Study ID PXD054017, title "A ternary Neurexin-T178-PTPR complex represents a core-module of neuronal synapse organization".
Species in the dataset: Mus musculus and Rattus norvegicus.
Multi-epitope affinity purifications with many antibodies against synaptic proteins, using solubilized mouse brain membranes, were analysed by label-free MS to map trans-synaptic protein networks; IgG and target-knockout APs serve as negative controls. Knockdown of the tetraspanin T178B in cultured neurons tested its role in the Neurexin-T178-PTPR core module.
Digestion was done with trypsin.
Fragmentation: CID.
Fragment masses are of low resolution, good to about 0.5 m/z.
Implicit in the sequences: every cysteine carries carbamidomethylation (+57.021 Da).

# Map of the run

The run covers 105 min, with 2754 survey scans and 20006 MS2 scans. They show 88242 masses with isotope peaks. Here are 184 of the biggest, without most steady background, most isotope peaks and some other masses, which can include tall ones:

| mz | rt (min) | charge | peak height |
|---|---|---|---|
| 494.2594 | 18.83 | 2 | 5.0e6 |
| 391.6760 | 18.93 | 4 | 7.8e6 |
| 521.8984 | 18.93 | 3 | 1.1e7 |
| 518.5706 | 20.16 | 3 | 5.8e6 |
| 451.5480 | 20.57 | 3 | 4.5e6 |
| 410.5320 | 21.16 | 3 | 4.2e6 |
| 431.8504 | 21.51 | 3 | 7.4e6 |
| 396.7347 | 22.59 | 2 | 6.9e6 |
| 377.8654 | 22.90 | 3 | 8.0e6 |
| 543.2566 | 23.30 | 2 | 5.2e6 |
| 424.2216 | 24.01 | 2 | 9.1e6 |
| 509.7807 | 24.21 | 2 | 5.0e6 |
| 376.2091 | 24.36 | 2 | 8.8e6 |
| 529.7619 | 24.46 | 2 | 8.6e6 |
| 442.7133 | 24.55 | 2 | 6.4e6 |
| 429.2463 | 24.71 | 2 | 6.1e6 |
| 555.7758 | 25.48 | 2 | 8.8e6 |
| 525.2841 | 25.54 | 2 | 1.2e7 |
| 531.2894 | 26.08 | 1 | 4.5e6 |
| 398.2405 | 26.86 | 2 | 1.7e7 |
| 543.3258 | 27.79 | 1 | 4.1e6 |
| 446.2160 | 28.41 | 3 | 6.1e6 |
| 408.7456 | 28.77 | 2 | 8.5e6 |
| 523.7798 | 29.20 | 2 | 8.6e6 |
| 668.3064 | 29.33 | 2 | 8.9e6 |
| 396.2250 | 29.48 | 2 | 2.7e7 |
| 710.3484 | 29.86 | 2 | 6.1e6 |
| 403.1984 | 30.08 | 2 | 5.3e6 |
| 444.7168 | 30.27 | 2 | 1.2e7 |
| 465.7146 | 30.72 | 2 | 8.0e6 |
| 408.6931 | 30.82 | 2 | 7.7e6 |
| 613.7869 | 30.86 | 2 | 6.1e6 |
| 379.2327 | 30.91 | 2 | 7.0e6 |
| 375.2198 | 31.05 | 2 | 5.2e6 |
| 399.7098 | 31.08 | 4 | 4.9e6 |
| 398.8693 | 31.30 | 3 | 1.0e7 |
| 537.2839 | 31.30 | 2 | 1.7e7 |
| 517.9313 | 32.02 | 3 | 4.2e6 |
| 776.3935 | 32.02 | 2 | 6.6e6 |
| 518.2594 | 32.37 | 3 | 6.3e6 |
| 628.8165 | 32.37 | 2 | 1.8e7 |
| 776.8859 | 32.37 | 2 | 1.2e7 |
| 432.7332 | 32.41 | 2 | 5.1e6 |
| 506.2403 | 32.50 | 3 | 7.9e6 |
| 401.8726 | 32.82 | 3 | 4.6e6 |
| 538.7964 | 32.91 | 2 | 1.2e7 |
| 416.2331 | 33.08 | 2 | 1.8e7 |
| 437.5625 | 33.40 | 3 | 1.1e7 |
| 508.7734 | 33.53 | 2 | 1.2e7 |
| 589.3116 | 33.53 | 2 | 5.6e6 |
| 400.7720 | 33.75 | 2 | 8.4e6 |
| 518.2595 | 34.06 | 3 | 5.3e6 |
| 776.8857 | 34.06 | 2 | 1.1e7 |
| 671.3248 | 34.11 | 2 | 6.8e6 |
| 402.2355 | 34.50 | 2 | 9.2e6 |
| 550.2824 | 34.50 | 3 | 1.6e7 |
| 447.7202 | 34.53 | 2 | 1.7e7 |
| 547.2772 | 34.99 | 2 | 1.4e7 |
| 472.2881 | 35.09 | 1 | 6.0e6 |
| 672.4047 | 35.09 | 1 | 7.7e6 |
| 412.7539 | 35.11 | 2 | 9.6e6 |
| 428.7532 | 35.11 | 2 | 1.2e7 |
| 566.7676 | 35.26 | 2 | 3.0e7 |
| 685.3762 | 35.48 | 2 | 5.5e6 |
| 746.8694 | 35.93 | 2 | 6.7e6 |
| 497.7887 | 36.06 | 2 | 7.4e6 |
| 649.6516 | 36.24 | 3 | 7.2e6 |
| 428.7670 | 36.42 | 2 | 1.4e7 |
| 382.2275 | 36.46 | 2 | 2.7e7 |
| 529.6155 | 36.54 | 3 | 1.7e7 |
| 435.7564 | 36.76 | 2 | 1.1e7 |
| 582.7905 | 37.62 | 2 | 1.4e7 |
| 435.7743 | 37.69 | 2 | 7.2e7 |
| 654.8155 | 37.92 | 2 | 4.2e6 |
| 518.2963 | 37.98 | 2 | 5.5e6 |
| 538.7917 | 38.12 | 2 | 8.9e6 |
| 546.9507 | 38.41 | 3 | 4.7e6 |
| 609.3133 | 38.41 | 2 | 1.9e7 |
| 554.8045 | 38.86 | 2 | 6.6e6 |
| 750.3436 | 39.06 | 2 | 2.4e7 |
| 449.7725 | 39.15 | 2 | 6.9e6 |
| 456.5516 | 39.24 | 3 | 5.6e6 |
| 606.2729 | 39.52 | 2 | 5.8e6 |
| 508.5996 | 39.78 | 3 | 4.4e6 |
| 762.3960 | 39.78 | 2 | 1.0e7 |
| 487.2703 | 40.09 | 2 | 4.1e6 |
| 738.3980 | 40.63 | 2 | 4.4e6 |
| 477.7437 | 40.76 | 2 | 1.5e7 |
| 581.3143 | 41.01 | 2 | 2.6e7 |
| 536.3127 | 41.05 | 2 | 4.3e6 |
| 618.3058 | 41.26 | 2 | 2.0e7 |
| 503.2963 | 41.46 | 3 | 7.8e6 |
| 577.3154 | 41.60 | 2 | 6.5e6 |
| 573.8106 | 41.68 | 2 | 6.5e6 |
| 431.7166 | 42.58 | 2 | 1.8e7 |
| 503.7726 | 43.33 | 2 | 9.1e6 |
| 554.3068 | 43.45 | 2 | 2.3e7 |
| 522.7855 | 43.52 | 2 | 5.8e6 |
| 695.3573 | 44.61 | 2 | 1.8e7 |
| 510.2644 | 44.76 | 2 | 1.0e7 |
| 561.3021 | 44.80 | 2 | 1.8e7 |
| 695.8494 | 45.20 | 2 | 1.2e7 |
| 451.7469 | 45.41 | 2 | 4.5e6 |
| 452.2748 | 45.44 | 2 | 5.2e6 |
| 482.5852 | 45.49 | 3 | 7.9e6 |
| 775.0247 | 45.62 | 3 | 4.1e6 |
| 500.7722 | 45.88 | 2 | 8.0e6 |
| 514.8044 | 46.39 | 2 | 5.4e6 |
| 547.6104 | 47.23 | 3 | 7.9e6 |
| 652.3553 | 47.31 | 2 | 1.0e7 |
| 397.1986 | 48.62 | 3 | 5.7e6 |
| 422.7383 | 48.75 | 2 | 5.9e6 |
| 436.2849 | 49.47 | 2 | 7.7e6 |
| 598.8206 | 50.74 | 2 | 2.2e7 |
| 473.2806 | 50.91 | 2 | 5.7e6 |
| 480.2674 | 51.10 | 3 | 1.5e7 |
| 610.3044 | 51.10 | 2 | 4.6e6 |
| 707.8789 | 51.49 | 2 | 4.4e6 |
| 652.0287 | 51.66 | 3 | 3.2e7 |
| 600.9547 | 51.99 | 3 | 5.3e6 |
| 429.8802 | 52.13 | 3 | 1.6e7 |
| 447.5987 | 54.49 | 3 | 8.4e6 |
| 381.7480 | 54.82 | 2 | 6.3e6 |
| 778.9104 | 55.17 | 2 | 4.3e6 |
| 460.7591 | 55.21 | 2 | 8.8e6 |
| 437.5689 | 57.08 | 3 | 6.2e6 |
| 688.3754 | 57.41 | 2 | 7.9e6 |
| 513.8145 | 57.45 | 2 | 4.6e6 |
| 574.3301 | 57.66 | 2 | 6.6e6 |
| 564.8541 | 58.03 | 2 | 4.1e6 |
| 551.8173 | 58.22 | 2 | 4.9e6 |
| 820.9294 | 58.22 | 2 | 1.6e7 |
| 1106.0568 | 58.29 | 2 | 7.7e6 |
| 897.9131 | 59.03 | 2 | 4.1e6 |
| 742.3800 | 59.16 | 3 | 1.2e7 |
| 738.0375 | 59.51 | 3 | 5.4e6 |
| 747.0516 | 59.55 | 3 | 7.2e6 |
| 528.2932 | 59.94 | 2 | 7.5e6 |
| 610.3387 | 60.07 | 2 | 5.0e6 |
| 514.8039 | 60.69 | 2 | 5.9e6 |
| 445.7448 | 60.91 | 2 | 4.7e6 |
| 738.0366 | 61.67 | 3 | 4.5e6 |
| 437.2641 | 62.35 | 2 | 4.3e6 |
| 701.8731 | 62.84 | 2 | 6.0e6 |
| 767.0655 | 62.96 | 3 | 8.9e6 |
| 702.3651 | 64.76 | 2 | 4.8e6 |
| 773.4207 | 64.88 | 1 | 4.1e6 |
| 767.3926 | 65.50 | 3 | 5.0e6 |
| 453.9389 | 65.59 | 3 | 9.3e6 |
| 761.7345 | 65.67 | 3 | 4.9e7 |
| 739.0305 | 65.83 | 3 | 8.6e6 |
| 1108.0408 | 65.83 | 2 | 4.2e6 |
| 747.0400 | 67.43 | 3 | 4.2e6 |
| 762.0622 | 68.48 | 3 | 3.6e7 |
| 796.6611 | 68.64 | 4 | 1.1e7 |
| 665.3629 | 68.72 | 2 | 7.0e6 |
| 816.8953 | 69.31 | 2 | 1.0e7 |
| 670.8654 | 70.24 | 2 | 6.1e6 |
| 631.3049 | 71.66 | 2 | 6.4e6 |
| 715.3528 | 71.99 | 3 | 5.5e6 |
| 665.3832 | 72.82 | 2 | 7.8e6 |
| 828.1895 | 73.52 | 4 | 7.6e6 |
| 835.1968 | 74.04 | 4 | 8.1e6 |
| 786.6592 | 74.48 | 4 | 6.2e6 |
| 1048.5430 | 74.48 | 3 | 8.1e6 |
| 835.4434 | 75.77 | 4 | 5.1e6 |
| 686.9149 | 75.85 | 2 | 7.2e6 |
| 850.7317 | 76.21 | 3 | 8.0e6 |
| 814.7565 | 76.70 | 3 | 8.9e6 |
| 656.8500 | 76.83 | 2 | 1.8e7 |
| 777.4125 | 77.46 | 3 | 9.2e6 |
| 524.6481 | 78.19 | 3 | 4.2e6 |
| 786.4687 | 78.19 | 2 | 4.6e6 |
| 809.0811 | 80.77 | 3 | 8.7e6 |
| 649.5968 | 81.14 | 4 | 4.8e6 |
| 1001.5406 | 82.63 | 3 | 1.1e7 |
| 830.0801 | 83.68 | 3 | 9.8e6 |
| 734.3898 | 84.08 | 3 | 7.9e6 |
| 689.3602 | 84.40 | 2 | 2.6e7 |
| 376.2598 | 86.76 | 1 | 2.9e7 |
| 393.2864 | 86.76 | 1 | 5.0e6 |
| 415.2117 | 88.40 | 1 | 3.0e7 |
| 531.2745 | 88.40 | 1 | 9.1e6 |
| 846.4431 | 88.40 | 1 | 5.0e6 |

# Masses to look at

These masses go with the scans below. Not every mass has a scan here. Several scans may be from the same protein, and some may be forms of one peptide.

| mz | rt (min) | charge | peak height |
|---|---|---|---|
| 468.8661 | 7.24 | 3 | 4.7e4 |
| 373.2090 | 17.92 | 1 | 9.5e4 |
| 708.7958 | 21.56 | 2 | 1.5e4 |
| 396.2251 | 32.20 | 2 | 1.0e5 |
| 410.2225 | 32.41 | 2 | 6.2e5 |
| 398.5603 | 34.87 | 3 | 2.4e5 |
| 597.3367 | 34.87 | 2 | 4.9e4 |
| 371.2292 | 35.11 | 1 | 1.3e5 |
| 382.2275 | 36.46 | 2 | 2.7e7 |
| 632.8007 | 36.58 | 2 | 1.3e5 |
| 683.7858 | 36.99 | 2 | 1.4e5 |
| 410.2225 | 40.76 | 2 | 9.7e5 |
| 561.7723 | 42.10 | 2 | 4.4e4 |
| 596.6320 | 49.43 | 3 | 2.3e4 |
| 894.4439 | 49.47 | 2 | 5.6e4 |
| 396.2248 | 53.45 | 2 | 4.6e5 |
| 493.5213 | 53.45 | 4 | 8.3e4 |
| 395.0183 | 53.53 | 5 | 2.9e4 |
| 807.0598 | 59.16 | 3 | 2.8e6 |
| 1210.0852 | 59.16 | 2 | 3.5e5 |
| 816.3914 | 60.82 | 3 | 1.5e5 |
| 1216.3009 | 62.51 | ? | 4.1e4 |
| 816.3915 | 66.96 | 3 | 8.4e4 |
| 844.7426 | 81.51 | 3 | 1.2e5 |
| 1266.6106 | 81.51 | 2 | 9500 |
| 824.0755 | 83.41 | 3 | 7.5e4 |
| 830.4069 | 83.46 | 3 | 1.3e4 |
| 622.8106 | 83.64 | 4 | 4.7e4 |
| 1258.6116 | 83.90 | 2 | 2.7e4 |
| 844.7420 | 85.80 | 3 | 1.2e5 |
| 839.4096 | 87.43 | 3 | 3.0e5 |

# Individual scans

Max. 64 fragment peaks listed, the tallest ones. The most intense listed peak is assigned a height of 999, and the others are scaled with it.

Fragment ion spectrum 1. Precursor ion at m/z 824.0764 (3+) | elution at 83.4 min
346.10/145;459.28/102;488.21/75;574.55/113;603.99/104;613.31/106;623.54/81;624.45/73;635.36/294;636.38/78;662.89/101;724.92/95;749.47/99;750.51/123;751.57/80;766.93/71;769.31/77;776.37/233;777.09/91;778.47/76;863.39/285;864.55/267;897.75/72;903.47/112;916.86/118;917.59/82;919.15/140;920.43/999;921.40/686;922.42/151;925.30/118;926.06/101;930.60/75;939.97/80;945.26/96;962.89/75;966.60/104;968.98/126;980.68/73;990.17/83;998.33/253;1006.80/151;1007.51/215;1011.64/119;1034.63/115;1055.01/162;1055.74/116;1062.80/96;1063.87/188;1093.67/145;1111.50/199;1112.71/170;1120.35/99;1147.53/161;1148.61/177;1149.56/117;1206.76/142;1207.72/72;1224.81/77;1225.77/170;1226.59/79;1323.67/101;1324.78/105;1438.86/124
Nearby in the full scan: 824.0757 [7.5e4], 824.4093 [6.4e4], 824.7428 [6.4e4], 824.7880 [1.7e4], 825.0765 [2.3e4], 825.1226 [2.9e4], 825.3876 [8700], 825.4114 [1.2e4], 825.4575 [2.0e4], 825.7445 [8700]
Annotation:
- y4, 488.21
- y5, 635.36
- y6, 749.47
- y7, 863.39
- y8, 920.43
- y10, 1147.53
- y10²⁺, 574.55
- y16²⁺, 925.30
- y17²⁺, 1006.80
- b3, 346.10
- b4, 459.28
- b6, 769.31
- b9, 1111.50
- b10, 1224.81
- b10²⁺, 613.31
- b11, 1323.67
- b20²⁺, 1148.61
- b10-H2O²⁺, 603.99
- b13-H2O²⁺, 766.93
- y5+i, 636.38
- y8+i, 921.40
- b11+i, 1324.78
Putative IDs:
1. TMIIYFDQVLVNIGNNFD[-18.0106]SER | 0.35
2. TMIIYFDQVLVNIGNNFDSE[-18.0106]R | 0.25
3. TMIIYFDQVLVNIGNNFDS[-18.0106]ER | 0.25
From: Cerebellin-1 (Cbln1, Q9R171)

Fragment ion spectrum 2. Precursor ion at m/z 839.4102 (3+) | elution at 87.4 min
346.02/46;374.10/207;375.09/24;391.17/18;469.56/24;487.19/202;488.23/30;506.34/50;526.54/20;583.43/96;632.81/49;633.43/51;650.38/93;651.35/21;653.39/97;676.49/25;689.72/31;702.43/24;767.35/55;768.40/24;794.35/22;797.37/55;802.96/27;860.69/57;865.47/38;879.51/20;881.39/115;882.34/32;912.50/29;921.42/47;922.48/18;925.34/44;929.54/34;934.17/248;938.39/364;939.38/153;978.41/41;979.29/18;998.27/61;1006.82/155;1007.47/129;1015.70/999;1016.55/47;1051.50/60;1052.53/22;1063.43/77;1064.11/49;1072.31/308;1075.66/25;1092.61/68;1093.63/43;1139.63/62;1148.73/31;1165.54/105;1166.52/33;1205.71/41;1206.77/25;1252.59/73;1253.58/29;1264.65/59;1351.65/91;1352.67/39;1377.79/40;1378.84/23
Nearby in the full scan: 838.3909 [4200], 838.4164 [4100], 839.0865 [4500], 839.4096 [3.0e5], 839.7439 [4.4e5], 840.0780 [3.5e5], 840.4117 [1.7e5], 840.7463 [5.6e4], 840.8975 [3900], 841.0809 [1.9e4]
Annotation:
- y3, 391.17
- y4, 506.34
- y5, 653.39
- y6, 767.35
- y7, 881.39
- y8, 938.39
- y9, 1051.50
- y10, 1165.54
- y10²⁺, 583.43
- y11, 1264.65
- y11²⁺, 632.81
- y12, 1377.79
- y14²⁺, 802.96
- y16²⁺, 934.17
- y17²⁺, 1015.70
- y18²⁺, 1072.31
- b3, 374.10
- b4, 487.19
- b5, 650.38
- b6, 797.37
- b7, 912.50
- b9, 1139.63
- b10, 1252.59
- b11, 1351.65
- b11²⁺, 676.49
- y8-NH3, 921.42
- y17-H2O²⁺ or y17-NH3²⁺, 1006.82
- b3+i, 375.09
- b5+i, 651.35
- y6+i, 768.40
- y7+i, 882.34
- y8-NH3+i, 922.48
- y8+i, 939.38
- y9+i, 1052.53
- y10+i, 1166.52
- b10+i, 1253.58
- b11+i, 1352.67
- y12+i, 1378.84
Putative IDs:
1. [+27.9949]-TMIIYFDQVLVNIGNNFDSER | 0.65
2. T[+27.9949]MIIYFDQVLVNIGNNFDSER | 0.20
3. other | 0.15
From: Cerebellin-1 (Cbln1, Q9R171)

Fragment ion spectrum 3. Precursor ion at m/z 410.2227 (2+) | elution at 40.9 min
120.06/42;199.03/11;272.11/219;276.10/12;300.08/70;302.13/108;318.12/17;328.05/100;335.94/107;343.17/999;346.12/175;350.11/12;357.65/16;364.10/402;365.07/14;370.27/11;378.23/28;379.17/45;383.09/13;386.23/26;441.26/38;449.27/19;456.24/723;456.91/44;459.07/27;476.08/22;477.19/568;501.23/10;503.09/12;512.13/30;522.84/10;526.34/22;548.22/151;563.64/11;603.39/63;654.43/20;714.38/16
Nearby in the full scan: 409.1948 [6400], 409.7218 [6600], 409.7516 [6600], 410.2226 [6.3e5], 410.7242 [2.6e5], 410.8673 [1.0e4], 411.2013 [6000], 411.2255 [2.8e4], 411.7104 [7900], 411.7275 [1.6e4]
Annotation:
- y2, 272.11
- y3, 343.17
- y4, 456.24
- y5, 603.39
- y5²⁺, 302.13
- b3, 364.10
- b4, 477.19
- b5, 548.22
- b3-H2O, 346.12
- b4-H2O, 459.07
- imm. F, 120.06
- b3+i, 365.07
Putative IDs:
1. [+27.9949]-STFIAPR | 0.80
2. other | 0.20
From: Cerebellin-1 (Cbln1, Q9R171), if the peptide is right

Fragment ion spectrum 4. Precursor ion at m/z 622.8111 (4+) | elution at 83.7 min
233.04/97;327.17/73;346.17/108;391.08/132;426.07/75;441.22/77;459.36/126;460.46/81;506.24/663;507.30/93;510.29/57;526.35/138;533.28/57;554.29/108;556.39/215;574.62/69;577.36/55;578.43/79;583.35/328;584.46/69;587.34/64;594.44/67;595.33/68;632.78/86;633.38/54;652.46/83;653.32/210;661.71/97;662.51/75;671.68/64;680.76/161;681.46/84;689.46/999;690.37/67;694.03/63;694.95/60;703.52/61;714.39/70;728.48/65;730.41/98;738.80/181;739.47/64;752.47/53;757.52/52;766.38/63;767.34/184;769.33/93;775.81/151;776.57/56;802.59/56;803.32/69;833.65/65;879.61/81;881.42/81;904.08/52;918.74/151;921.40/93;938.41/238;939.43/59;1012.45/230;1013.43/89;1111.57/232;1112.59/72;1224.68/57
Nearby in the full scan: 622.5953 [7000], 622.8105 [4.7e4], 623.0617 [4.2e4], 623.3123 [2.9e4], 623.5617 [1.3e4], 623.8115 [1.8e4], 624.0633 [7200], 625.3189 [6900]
Annotation:
- y3, 391.08
- y4, 506.24
- y5, 653.32
- y5²⁺, 327.17
- y6, 767.34
- y7, 881.42
- y8, 938.41
- y9²⁺, 526.35
- y10²⁺, 583.35
- y11²⁺, 632.78
- y12²⁺, 689.46
- y13²⁺, 738.80
- b2, 233.04
- b3, 346.17
- b4, 459.36
- b6, 769.33
- b8, 1012.45
- b9, 1111.57
- b9²⁺, 556.39
- b10, 1224.68
- b13²⁺, 775.81
- b16²⁺, 918.74
- y8-NH3, 921.40
- y4+i, 507.30
- y8+i, 939.43
- b8+i, 1013.43
- b9+i, 1112.59
Putative IDs:
1. TMIIYFDQVLVNIGNNFDSER | 0.99
From: Cerebellin-1 (Cbln1, Q9R171)

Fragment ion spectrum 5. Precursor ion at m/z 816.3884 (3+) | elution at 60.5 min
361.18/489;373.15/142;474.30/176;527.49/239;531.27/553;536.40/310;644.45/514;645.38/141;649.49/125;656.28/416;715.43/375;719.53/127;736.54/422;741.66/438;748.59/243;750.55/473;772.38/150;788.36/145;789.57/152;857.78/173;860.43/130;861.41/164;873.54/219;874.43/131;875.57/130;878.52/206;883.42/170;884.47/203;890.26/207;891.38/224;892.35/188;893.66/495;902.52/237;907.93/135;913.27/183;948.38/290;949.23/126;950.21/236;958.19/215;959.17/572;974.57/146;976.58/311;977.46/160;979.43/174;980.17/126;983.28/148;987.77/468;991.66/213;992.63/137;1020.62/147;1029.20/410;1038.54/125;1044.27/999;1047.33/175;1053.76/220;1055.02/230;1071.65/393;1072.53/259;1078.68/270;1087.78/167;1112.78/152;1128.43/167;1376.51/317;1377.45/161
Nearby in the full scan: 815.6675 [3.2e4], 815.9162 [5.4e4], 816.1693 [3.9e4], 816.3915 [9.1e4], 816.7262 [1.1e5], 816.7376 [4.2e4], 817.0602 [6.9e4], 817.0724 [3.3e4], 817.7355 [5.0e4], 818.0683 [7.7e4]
Annotation:
- y3, 361.18
- y4, 474.30
- y5, 531.27
- y6, 644.45
- y7, 715.43
- y9, 873.54
- y10, 974.57
- y11, 1071.65
- y11²⁺, 536.40
- y15²⁺, 750.55
- b3, 373.15
- b8, 948.38
- b12, 1376.51
- b17²⁺, 902.52
- b18²⁺, 959.17
- b19²⁺, 987.77
- b20²⁺, 1044.27
- y11-H2O²⁺, 527.49
- b10-H2O, 1128.43
- b17-H2O²⁺, 893.66
- b21-H2O²⁺ or y21-H2O²⁺, 1078.68
- y21²⁺ or b21²⁺, 1087.78
- y6+i, 645.38
- y9+i, 874.43
- b8+i, 949.23
- y11+i, 1072.53
- b12+i, 1377.45
Putative IDs:
1. CLVVCDSNPTS[+27.9949]DPTGTALGISVR | 0.40
2. CLVVCDS[+27.9949]NPTSDPTGTALGISVR | 0.25
3. CLVVCDSNPT[+27.9949]SDPTGTALGISVR | 0.15
4. other | 0.20
From: Cerebellin-1 (Cbln1, Q9R171), if the peptide is right

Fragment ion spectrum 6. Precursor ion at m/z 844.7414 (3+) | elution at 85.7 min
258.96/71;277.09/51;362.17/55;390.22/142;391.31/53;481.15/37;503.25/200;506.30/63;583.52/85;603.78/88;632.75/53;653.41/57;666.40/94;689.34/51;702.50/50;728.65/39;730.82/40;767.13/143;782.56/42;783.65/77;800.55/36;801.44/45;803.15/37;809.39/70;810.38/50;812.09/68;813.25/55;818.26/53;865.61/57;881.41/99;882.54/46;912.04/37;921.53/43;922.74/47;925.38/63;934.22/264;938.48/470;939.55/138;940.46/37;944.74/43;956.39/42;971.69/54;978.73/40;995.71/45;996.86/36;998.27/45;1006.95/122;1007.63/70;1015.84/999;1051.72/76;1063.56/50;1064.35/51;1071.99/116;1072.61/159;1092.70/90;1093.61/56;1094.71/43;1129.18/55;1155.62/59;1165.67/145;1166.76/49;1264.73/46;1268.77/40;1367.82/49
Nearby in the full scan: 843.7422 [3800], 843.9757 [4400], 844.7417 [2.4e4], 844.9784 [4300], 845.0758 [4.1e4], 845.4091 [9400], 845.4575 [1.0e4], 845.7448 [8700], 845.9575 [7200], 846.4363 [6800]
Relative to scan 4, this peptide measures about 43.99 Da heavier. The peaks in common include scan 4's y4, y5, y7, y8, y10²⁺ and y12²⁺. Shifted by that mass: that scan's b2 to 277.09, b3 to 390.22, b4 to 503.25, b9 to 1155.62, b10 to 1268.77.
Annotation:
- y4, 506.30
- y5, 653.41
- y7, 881.41
- y8, 938.48
- y10, 1165.67
- y10²⁺, 583.52
- y11, 1264.73
- y12²⁺, 689.34
- y14²⁺, 803.15
- y16²⁺, 934.22
- y17²⁺, 1015.84
- b2, 277.09
- b3, 390.22
- b4, 503.25
- b5, 666.40
- b9, 1155.62
- b10, 1268.77
- b11, 1367.82
- y8-NH3, 921.53
- a3, 362.17
- y17-NH3²⁺ or y17-H2O²⁺, 1006.95
- y18²⁺ or b18²⁺, 1071.99
- y7+i, 882.54
- y8+i, 939.55
- y10+i, 1166.76
Putative IDs:
1. [+27.9949]-TM[+15.9949]IIYFDQVLVNIGNNFDSER | 0.80
2. T[+27.9949]M[+15.9949]IIYFDQVLVNIGNNFDSER | 0.10
From: Cerebellin-1 (Cbln1, Q9R171)

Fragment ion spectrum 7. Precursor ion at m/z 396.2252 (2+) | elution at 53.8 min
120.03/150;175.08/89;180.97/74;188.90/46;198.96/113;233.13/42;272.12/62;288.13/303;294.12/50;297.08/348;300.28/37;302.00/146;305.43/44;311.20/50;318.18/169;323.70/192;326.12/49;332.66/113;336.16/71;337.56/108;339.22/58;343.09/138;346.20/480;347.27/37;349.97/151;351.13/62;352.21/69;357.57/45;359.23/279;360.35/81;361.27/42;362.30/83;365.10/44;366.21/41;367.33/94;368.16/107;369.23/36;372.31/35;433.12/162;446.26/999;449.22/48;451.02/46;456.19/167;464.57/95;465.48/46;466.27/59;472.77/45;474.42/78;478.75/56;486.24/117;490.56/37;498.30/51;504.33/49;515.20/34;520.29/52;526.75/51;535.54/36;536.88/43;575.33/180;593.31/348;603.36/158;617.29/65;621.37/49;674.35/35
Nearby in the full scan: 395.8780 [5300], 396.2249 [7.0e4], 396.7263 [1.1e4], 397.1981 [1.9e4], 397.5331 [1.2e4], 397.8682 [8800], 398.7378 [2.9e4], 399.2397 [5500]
Annotation:
- y1, 175.08
- y2, 288.13
- y3, 359.23
- y4, 446.26
- y5, 593.31
- y5²⁺, 297.08
- y6²⁺, 332.66
- b2, 198.96
- b3, 346.20
- b4, 433.12
- b5, 504.33
- b6, 617.29
- y5-H2O, 575.33
- b5-H2O, 486.24
- a3, 318.18
- imm. F, 120.03
- y3+i, 360.35
Putative IDs:
1. [+27.9949]-VAFSALR | 0.45
2. [+27.9949]-VAFSAIR | 0.45
From: Cerebellin-1 (Cbln1, Q9R171) (or a close relative)

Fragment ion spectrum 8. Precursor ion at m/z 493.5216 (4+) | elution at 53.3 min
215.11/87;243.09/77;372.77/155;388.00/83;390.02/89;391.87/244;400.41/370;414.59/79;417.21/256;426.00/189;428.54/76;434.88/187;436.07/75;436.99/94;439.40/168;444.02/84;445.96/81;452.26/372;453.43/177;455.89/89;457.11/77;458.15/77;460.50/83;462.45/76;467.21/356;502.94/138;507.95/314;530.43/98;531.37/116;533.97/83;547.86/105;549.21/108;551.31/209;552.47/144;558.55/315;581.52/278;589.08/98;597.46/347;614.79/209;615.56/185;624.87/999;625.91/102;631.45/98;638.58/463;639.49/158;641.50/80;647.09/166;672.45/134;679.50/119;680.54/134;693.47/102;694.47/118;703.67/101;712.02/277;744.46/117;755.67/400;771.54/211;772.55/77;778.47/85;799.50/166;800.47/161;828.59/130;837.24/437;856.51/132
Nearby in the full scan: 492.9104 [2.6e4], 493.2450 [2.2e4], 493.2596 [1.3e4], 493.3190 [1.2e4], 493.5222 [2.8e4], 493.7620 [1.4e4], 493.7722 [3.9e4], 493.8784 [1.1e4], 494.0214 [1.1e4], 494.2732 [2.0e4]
Annotation:
- y3, 452.26
- y4, 551.31
- y5, 679.50
- y6, 778.47
- y8²⁺, 507.95
- y9²⁺, 581.52
- y10²⁺, 638.58
- y11²⁺, 712.02
- y12²⁺, 755.67
- y13²⁺, 837.24
- y13³⁺, 558.55
- b4, 462.45
- b5, 549.21
- b9²⁺, 547.86
- b10²⁺, 597.46
- b11²⁺, 647.09
- b5-H2O, 531.37
Putative IDs:
1. KGIYSFNFHVVKVYNR | 0.99
From: Cerebellin-1 (Cbln1, Q9R171)

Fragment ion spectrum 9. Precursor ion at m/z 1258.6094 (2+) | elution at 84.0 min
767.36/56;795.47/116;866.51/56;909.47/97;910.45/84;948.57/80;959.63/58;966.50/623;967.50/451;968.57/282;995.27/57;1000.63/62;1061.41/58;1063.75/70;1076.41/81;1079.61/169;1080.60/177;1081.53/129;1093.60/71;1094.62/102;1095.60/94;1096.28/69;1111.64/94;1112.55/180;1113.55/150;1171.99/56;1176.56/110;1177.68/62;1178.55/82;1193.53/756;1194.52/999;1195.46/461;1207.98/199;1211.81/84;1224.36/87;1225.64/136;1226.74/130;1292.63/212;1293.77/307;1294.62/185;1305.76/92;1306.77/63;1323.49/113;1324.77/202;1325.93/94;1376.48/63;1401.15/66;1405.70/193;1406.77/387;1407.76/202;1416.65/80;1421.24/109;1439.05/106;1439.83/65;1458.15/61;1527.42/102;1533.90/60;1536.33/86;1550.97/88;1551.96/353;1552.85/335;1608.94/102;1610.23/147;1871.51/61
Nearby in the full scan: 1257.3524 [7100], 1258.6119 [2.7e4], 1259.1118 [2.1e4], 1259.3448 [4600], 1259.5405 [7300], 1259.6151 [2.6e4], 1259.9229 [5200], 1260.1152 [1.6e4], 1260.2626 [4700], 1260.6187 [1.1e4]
Annotation:
- y6, 795.47
- y7, 909.47
- y8, 966.50
- y9, 1079.61
- y10, 1193.53
- y11, 1292.63
- y12, 1405.70
- b9, 1111.64
- b13, 1550.97
- y9-H2O, 1061.41
- y10-NH3, 1176.56
- b7-H2O, 866.51
- b9-H2O, 1093.60
- b9-NH3, 1094.62
- b11-H2O, 1305.76
- b13-NH3, 1533.90
- y8+i, 967.50
- y10-NH3+i, 1177.68
Putative IDs:
1. TMIIYFDQVLVNIGNNFDS[+27.9949]ER | 0.35
2. other | 0.65
From: Cerebellin-1 (Cbln1, Q9R171), if the peptide is right

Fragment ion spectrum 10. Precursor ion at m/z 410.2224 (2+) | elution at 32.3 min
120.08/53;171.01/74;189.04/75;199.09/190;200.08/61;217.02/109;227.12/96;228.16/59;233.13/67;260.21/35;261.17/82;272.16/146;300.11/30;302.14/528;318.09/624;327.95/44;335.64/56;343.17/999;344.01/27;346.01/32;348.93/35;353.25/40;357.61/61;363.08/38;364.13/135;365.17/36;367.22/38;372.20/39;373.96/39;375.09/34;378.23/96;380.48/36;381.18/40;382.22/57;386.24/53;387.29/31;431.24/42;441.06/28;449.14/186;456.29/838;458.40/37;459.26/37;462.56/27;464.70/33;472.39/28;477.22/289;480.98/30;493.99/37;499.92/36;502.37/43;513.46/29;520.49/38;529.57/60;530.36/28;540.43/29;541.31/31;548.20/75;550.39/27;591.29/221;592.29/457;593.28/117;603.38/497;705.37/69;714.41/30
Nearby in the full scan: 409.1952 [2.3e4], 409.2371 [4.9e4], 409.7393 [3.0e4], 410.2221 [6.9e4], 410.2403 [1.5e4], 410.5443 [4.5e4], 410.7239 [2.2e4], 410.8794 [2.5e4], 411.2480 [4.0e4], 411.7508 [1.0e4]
Annotation:
- y2, 272.16
- y3, 343.17
- y4, 456.29
- y5, 603.38
- y5²⁺, 302.14
- b2, 217.02
- b3, 364.13
- b4, 477.22
- b5, 548.20
- b2-H2O, 199.09
- a2, 189.04
- imm. F, 120.08
- b3+i, 365.17
Putative IDs:
1. S[+27.9949]TFIAPR | 0.35
2. ST[+27.9949]FIAPR | 0.35
3. [+27.9949]-STFIAPR | 0.20
From: Cerebellin-1 (Cbln1, Q9R171)

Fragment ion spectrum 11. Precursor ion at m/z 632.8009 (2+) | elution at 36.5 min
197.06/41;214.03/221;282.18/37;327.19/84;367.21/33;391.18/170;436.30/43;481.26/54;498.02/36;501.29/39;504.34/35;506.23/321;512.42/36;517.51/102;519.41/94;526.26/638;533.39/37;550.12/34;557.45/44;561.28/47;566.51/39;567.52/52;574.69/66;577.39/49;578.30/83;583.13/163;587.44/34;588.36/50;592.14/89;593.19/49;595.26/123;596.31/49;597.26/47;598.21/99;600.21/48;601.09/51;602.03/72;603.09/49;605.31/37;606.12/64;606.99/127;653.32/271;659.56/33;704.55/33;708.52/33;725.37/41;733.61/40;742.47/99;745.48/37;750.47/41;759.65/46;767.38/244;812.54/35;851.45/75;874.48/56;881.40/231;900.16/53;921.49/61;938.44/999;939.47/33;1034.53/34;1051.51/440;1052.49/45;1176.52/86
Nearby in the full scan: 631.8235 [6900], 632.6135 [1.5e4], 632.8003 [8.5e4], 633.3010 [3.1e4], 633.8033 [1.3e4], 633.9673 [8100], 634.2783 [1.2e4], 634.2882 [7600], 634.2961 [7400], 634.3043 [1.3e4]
Against scan 4, the neutral mass is about 1223.63 Da lighter. The peaks in common include that scan's y3, y4, y5, y6, y7, y8, y9²⁺ and y10²⁺.
Annotation:
- y3, 391.18
- y4, 506.23
- y5, 653.32
- y6, 767.38
- y7, 881.40
- y8, 938.44
- y9, 1051.51
- y9²⁺, 526.26
- y10²⁺, 583.13
- b2, 214.03
- b3, 327.19
- b8, 874.48
- y9-NH3, 1034.53
- y9-H2O²⁺, 517.51
- b2-NH3, 197.06
- b4-NH3, 367.21
- b5-NH3, 481.26
- b6-NH3, 595.26
- b7-NH3, 742.47
- b6-NH3+i, 596.31
- y8+i, 939.47
- y9+i, 1052.49
Putative IDs:
1. VNIGNNFDSER | 0.99
From: Cerebellin-1 (Cbln1, Q9R171)

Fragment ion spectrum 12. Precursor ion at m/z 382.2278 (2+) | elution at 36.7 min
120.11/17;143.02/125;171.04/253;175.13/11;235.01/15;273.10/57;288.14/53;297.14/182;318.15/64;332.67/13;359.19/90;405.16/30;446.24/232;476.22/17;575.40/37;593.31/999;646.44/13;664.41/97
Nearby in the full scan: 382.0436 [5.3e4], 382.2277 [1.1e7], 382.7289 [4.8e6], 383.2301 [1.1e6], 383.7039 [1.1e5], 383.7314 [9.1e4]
Annotation:
- y1, 175.13
- y2, 288.14
- y3, 359.19
- y4, 446.24
- y5, 593.31
- y5²⁺, 297.14
- y6, 664.41
- b2, 171.04
- b3, 318.15
- b4, 405.16
- b5, 476.22
- y5-H2O, 575.40
- a2, 143.02
- imm. F, 120.11
Putative IDs:
1. VAFSALR | 0.50
2. VAFSAIR | 0.50
From: Cerebellin-1 (Cbln1, Q9R171) (or a close relative)

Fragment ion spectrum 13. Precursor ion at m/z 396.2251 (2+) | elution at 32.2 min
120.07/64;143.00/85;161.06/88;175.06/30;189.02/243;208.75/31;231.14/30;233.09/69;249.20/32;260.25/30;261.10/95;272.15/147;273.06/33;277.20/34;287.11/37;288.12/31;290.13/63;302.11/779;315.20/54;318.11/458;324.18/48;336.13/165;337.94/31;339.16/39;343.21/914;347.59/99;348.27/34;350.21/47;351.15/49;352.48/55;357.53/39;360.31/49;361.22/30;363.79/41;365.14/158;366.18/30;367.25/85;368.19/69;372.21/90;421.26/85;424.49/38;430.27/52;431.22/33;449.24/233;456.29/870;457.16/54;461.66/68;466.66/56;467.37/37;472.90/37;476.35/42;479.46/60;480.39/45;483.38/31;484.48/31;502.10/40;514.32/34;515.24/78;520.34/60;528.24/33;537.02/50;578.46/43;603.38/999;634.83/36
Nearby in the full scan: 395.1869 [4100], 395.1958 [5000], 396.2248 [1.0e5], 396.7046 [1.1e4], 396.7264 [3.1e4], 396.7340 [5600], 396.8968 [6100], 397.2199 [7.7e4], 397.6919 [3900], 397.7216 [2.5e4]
Annotation:
- y1, 175.06
- y2, 272.15
- y3, 343.21
- y4, 456.29
- y5, 603.38
- y5²⁺, 302.11
- b2, 189.02
- b3, 336.13
- b4, 449.24
- b5, 520.34
- b3-H2O, 318.11
- a2, 161.06
- a4, 421.26
- imm. F, 120.07
- y4+i, 457.16
Putative IDs:
1. STFIAPR | 0.99
From: Cerebellin-1 (Cbln1, Q9R171)

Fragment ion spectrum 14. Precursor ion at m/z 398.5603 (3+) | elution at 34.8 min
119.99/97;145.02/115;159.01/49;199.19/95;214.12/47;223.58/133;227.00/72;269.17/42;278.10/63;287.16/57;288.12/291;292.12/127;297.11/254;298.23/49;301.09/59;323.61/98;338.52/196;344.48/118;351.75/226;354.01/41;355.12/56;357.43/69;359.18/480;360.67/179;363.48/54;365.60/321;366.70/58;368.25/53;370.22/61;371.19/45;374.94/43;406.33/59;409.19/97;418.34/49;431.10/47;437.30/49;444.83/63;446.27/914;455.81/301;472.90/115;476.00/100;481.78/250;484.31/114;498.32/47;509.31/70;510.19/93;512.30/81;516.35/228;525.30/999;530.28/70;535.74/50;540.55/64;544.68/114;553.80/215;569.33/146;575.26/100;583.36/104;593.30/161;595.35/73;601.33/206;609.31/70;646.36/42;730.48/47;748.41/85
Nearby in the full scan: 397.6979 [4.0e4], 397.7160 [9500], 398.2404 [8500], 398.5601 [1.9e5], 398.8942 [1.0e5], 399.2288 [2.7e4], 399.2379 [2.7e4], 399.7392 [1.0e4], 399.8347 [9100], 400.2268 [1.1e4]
Annotation:
- y2, 288.12
- y3, 359.18
- y4, 446.27
- y4²⁺, 223.58
- y5, 593.30
- y5²⁺, 297.11
- y9²⁺, 481.78
- y10²⁺, 525.30
- y11²⁺, 553.80
- b2, 145.02
- b5, 431.10
- b6, 530.28
- b7, 601.33
- b7²⁺, 301.09
- b8, 748.41
- b9²⁺, 418.34
- b11²⁺, 510.19
- y5-H2O, 575.26
- y6-H2O, 646.36
- y9-H2O²⁺, 472.90
- y10-H2O²⁺, 516.35
- b3-H2O, 214.12
- b8-H2O²⁺, 365.60
- b9-H2O²⁺, 409.19
- imm. F, 119.99
Putative IDs:
1. SGSAKVAFSAIR | 0.99
From: Cerebellin-1 (Cbln1, Q9R171)

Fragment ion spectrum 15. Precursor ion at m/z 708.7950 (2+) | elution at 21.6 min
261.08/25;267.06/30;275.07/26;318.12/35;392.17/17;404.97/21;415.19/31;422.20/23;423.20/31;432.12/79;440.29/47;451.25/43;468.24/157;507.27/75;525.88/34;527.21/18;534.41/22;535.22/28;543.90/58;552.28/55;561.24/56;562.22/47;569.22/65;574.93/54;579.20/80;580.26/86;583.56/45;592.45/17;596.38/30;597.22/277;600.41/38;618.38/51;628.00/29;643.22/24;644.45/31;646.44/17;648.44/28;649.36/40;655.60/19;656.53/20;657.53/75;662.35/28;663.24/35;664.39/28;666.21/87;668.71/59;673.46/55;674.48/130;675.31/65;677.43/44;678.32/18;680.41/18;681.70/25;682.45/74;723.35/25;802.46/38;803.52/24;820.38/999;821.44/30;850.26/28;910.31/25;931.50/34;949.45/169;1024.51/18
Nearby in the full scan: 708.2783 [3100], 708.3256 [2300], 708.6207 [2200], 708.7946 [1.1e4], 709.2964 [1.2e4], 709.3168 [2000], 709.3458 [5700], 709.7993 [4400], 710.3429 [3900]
Annotation:
- y4, 507.27
- y6, 723.35
- y7, 820.38
- y8, 949.45
- b4, 468.24
- b5, 597.22
- b8, 910.31
- y5-H2O, 618.38
- y7-H2O, 802.46
- y8-H2O, 931.50
- b4-NH3, 451.25
- b5-H2O, 579.20
- b5-NH3, 580.26
- a4, 440.29
- a5, 569.22
- a6, 666.21
- y7-H2O+i, 803.52
- y7+i, 821.44
Putative IDs:
1. [+27.9949]-STNHEPSEMSNR | 0.50
2. S[+27.9949]TNHEPSEMSNR | 0.25
3. ST[+27.9949]NHEPSEMSNR | 0.10
From: Cerebellin-1 (Cbln1, Q9R171) (or a close relative)

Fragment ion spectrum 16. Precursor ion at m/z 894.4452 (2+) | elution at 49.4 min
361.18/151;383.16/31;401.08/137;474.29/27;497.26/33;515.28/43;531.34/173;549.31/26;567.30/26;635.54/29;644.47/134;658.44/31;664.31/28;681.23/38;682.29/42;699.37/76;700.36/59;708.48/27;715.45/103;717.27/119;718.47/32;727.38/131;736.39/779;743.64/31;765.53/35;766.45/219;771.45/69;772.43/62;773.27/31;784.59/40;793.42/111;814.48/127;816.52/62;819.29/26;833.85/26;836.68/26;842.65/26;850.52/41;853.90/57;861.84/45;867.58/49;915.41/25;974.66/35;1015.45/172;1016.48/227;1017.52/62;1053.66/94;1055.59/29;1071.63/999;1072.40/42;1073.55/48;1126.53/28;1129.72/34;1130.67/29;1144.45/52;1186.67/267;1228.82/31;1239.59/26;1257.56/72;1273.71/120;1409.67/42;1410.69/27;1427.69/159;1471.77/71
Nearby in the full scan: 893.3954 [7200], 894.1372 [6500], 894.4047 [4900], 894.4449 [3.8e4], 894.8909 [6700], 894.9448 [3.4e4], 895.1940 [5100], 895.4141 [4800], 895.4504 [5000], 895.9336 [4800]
Annotation:
- y3, 361.18
- y4, 474.29
- y5, 531.34
- y6, 644.47
- y7, 715.45
- y8, 816.52
- y10, 974.66
- y11, 1071.63
- y12, 1186.67
- y13, 1273.71
- y15, 1471.77
- y15²⁺, 736.39
- y16²⁺, 793.42
- b5, 515.28
- b7, 717.27
- b8, 814.48
- b9, 915.41
- b11, 1073.55
- b12, 1144.45
- b13, 1257.56
- b15, 1427.69
- y11-H2O, 1053.66
- y15-H2O²⁺, 727.38
- b5-H2O, 497.26
- b7-H2O, 699.37
- b11-H2O, 1055.59
- b12-H2O, 1126.53
- b13-H2O, 1239.59
- b15-H2O, 1409.67
Putative IDs:
1. DSNPTSDPTGTALGISVR | 0.99
From: Cerebellin-1 (Cbln1, Q9R171)

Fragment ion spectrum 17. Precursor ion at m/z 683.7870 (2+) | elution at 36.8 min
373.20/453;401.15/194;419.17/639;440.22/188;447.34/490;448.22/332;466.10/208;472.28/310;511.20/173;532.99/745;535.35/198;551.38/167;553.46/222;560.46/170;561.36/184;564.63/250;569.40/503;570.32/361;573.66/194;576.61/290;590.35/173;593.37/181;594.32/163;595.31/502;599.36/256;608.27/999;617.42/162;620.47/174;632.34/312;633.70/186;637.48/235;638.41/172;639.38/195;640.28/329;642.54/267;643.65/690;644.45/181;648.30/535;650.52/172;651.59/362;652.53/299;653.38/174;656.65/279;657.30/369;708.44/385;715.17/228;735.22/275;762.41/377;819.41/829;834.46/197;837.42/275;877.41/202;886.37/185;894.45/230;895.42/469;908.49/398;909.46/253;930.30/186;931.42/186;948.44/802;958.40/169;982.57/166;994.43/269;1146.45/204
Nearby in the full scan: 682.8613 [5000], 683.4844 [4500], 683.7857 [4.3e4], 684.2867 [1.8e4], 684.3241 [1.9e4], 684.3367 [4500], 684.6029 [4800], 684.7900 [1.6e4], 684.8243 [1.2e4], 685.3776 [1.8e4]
Annotation:
- y4, 419.17
- y7, 735.22
- y8, 895.42
- y9, 994.43
- b3, 373.20
- b4, 472.28
- b5, 632.34
- b7, 834.46
- b8, 948.44
- b10, 1146.45
- y4-H2O, 401.15
- b8-H2O, 930.30
Putative IDs:
1. CLVVCDSNPTSD | 0.99
From: Cerebellin-1 (Cbln1, Q9R171)

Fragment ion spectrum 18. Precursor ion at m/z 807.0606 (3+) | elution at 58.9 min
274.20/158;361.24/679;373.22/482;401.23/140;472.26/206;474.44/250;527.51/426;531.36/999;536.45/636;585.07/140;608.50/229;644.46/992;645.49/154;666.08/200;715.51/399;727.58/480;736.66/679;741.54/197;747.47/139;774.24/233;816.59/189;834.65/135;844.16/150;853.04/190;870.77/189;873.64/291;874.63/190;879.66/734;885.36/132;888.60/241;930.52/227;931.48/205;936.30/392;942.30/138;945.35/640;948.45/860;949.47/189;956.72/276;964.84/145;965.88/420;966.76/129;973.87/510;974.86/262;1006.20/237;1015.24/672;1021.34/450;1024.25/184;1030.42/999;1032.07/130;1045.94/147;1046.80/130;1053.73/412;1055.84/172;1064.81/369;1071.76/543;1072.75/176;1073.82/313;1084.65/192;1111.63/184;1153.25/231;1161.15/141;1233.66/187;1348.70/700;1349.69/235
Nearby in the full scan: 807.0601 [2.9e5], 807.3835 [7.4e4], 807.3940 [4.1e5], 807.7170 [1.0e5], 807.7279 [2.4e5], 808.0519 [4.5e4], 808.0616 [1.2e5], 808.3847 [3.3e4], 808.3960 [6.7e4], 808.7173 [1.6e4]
Against scan 16, this peptide measures about 631.28 Da heavier. Recurring here: that scan's y3, y4, y5, y6, y7, y8, y11 and y15²⁺. Shifted by that mass: that scan's b7 to 1348.70 (b12 here).
Annotation:
- y3, 361.24
- y4, 474.44
- y5, 531.36
- y6, 644.46
- y7, 715.51
- y8, 816.59
- y9, 873.64
- y11, 1071.76
- y11²⁺, 536.45
- y15²⁺, 736.66
- y20²⁺, 1024.25
- b3, 373.22
- b4, 472.26
- b6, 747.47
- b8, 948.45
- b11, 1233.66
- b12, 1348.70
- b16²⁺, 853.04
- b17²⁺, 888.60
- b18²⁺, 945.35
- b19²⁺, 973.87
- b20²⁺, 1030.42
- b8-H2O, 930.52
- b11-H2O²⁺, 608.50
- b17-H2O²⁺, 879.66
- y2 or b2, 274.20
- b21-H2O²⁺ or y21-H2O²⁺, 1064.81
- y21²⁺ or b21²⁺, 1073.82
- y6+i, 645.49
- y9+i, 874.63
- b8+i, 949.47
- y11+i, 1072.75
- b12+i, 1349.69
Putative IDs:
1. CLVVCDSNPTSDPTGTALGISVR | 0.99
From: Cerebellin-1 (Cbln1, Q9R171)

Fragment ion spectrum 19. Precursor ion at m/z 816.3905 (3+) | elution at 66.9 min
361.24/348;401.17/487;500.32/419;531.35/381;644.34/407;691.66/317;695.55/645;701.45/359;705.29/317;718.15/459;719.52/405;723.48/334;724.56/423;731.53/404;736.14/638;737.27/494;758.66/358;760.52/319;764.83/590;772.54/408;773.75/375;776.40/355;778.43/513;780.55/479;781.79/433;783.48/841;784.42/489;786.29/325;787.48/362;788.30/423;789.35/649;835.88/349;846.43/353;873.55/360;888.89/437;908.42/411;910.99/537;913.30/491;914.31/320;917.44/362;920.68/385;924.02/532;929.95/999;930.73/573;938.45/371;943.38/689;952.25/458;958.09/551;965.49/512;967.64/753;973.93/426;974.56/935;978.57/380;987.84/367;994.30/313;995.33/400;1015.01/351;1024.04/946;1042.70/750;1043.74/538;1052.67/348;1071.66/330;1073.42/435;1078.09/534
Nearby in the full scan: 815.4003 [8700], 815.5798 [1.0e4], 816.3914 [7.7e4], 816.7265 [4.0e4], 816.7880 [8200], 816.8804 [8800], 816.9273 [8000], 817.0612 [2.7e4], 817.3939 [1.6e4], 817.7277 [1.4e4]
Annotation:
- y3, 361.24
- y5, 531.35
- y6, 644.34
- y9, 873.55
- y11, 1071.66
- y20²⁺, 1024.04
- b3, 401.17
- b4, 500.32
- y10 or y19²⁺, 974.56
- b9 or y21²⁺, 1073.42
Putative IDs:
1. [+27.9949]-CLVVCDSNPTSDPTGTALGISVR | 0.35
2. other | 0.65
From: Cerebellin-1 (Cbln1, Q9R171), if the peptide is right

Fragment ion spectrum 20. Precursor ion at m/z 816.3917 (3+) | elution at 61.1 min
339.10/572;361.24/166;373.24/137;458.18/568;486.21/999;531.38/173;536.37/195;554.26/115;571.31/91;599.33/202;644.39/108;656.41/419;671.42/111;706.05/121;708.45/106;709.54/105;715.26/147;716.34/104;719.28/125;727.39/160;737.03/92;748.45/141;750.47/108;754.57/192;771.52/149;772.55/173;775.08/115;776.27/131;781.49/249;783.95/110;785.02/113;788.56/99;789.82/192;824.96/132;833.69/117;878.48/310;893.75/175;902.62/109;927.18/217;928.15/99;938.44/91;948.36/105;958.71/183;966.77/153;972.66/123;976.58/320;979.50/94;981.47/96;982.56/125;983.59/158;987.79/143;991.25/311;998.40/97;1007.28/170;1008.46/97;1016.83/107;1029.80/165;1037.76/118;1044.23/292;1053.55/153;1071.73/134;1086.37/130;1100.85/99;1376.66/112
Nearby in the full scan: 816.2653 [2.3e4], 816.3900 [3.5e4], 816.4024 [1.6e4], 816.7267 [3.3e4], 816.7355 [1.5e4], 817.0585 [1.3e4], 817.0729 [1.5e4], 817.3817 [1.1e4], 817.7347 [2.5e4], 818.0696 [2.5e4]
Annotation:
- y3, 361.24
- y5, 531.38
- y6, 644.39
- y7, 715.26
- y11, 1071.73
- y11²⁺, 536.37
- y15²⁺, 750.47
- b3, 373.24
- b8, 948.36
- b12, 1376.66
- b17²⁺, 902.62
- b20²⁺, 1044.23
Putative IDs:
1. CLVVCDSNPTS[+27.9949]DPTGTALGISVR | 0.25
2. CLVVCDSNPT[+27.9949]SDPTGTALGISVR | 0.10
3. other | 0.65
From: Cerebellin-1 (Cbln1, Q9R171), if the peptide is right

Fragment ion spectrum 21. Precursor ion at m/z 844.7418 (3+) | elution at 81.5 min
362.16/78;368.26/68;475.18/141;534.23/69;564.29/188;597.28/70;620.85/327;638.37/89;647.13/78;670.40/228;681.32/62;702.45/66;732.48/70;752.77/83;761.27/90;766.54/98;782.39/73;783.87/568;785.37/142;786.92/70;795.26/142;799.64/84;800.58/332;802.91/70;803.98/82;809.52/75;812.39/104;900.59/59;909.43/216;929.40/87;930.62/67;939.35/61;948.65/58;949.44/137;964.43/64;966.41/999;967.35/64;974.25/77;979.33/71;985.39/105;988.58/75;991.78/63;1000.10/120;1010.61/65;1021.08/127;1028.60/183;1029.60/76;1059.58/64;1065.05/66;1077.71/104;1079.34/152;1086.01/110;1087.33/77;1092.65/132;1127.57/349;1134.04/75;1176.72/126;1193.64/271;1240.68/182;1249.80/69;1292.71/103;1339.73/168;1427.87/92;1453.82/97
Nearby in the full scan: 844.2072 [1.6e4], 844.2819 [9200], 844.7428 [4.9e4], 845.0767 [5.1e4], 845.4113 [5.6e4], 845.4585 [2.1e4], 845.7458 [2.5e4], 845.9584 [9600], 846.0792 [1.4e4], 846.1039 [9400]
Annotation:
- y4, 534.23
- y5, 681.32
- y6, 795.26
- y7, 909.43
- y8, 966.41
- y10, 1193.64
- y10²⁺, 597.28
- y11, 1292.71
- y13²⁺, 752.77
- y18²⁺, 1086.01
- b3, 362.16
- b5, 638.37
- b6, 785.37
- b7, 900.59
- b8, 1028.60
- b9, 1127.57
- b9²⁺, 564.29
- b10, 1240.68
- b10²⁺, 620.85
- b11, 1339.73
- b11²⁺, 670.40
- b12, 1453.82
- b13²⁺, 783.87
- b14²⁺, 812.39
- b17²⁺, 1000.10
- y8-NH3, 949.44
- y8+i, 967.35
Putative IDs:
1. TM[+15.9949]IIYFDQVLVNIGNNFDS[+27.9949]ER | 0.85
2. other | 0.15
From: Cerebellin-1 (Cbln1, Q9R171)

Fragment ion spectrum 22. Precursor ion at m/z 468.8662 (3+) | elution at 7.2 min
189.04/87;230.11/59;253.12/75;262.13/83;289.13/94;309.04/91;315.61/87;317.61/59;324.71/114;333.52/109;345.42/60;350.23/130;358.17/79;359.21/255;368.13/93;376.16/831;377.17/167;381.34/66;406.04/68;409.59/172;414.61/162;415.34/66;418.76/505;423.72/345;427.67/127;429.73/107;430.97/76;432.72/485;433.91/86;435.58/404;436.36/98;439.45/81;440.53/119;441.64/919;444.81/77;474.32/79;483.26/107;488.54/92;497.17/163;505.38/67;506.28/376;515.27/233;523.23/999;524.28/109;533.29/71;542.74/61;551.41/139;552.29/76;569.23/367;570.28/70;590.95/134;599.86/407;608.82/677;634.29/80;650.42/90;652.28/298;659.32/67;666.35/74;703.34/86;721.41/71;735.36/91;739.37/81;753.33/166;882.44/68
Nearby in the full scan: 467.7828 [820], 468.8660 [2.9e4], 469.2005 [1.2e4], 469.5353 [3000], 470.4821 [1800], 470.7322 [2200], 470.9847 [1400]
Annotation:
- y2, 289.13
- y3, 376.16
- y4, 523.23
- y4²⁺, 262.13
- y5, 652.28
- y6, 739.37
- y7²⁺, 418.76
- y8²⁺, 483.26
- y10²⁺, 608.82
- y11²⁺, 659.32
- b2, 189.04
- b5, 569.23
- b6, 666.35
- b6²⁺, 333.52
- b7, 753.33
- b8, 882.44
- b8²⁺, 441.64
- b9²⁺, 515.27
- y3-H2O, 358.17
- y3-NH3, 359.21
- y5-H2O, 634.29
- y8-H2O²⁺, 474.32
- y9-H2O²⁺, 542.74
- y11-H2O²⁺, 650.42
- b6-H2O²⁺, 324.71
- b7-H2O, 735.36
- b8-H2O²⁺, 432.72
- b7-H2O²⁺ or y9³⁺, 368.13
- b9-H2O²⁺ or y4-NH3, 506.28
- y4+i, 524.28
- b5+i, 570.28
Putative IDs:
1. STNHEPSEM[+15.9949]SNR | 0.99
From: Cerebellin-1 (Cbln1, Q9R171) (or a close relative)

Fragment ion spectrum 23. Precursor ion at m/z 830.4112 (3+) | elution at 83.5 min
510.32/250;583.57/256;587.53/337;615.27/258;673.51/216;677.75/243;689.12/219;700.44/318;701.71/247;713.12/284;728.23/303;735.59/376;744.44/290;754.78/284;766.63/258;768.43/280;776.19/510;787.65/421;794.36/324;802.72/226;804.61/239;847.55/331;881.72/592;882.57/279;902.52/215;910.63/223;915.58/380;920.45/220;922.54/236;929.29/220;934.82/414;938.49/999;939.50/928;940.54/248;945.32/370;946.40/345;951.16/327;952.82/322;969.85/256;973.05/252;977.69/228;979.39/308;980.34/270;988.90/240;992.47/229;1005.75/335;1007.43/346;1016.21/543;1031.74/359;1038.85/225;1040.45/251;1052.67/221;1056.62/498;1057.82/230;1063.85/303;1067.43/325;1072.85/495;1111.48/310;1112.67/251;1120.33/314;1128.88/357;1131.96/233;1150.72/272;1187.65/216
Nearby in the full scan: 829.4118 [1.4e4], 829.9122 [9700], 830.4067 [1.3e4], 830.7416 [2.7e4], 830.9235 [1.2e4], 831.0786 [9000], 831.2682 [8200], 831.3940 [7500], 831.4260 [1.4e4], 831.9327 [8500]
Annotation:
- y6, 768.43
- y16²⁺, 934.82
- y17²⁺, 1016.21
- y18²⁺, 1072.85
- y19²⁺, 1128.88
- b9, 1111.48
- b13²⁺, 776.19
- b14²⁺, 804.61
- b17²⁺, 992.47
- b9+i, 1112.67
Putative IDs:
1. TMIIYFDQVLVNIGNN[+0.9840]FDSER | 0.70
2. TMIIYFDQVLVNIGN[+0.9840]NFDSER | 0.15
From: Cerebellin-1 (Cbln1, Q9R171)

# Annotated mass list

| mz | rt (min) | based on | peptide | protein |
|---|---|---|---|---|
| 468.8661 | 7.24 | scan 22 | STNHEPSEM[+15.9949]SNR | Cbln1 (or a close relative) |
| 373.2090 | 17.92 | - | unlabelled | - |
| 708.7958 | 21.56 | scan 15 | [+27.9949]-STNHEPSEMSNR (site uncertain) | Cbln1 (or a close relative) |
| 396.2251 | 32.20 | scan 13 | STFIAPR | Cbln1 |
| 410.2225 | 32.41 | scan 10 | S[+27.9949]TFIAPR (site uncertain) | Cbln1 |
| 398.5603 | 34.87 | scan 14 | SGSAKVAFSAIR | Cbln1 |
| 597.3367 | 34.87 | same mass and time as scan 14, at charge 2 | SGSAKVAFSAIR | Cbln1 |
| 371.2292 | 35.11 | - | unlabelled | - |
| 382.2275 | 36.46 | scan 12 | VAFSALR (I or L uncertain) | Cbln1 (or a close relative) |
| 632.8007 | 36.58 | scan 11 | VNIGNNFDSER | Cbln1 |
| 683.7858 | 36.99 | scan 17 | CLVVCDSNPTSD | Cbln1 |
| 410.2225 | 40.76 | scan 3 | [+27.9949]-STFIAPR (uncertain) | Cbln1, if the peptide is right |
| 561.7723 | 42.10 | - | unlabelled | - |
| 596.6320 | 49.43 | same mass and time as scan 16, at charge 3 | DSNPTSDPTGTALGISVR | Cbln1 |
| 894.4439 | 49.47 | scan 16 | DSNPTSDPTGTALGISVR | Cbln1 |
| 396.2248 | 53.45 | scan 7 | [+27.9949]-VAFSALR (I or L uncertain) | Cbln1 (or a close relative) |
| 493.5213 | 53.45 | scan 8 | KGIYSFNFHVVKVYNR | Cbln1 |
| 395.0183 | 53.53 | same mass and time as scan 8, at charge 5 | KGIYSFNFHVVKVYNR | Cbln1 |
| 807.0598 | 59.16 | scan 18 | CLVVCDSNPTSDPTGTALGISVR | Cbln1 |
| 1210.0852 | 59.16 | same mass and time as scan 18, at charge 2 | CLVVCDSNPTSDPTGTALGISVR | Cbln1 |
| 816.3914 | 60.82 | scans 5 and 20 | CLVVCDSNPTS[+27.9949]DPTGTALGISVR (only a guess) | Cbln1, if the peptide is right |
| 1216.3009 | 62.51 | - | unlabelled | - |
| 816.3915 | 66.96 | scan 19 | [+27.9949]-CLVVCDSNPTSDPTGTALGISVR (only a guess) | Cbln1, if the peptide is right |
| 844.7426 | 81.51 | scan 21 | TM[+15.9949]IIYFDQVLVNIGNNFDS[+27.9949]ER | Cbln1 |
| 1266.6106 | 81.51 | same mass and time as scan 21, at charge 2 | TM[+15.9949]IIYFDQVLVNIGNNFDS[+27.9949]ER | Cbln1 |
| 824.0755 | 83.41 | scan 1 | TMIIYFDQVLVNIGNNFD[-18.0106]SER (site uncertain) | Cbln1 |
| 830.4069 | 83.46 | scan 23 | TMIIYFDQVLVNIGNN[+0.9840]FDSER (site uncertain) | Cbln1 |
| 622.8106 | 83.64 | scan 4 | TMIIYFDQVLVNIGNNFDSER | Cbln1 |
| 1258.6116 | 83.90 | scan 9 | TMIIYFDQVLVNIGNNFDS[+27.9949]ER (only a guess) | Cbln1, if the peptide is right |
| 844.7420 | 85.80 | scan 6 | [+27.9949]-TM[+15.9949]IIYFDQVLVNIGNNFDSER (site uncertain) | Cbln1 |
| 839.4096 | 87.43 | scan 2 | [+27.9949]-TMIIYFDQVLVNIGNNFDSER (site uncertain) | Cbln1 |

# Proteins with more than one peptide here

- Scans 1, 2, 4, 6, 7, 8, 10, 11, 12, 13, 14, 15, 16, 17, 18, 21, 22 and 23: 10 peptides of Cerebellin-1 (Cbln1, Q9R171). These scans cover residues 34-124 of its 193 residues. 2 of the peptides could also come from a close relative. Scans 3, 5, 9, 19 and 20 may belong here too.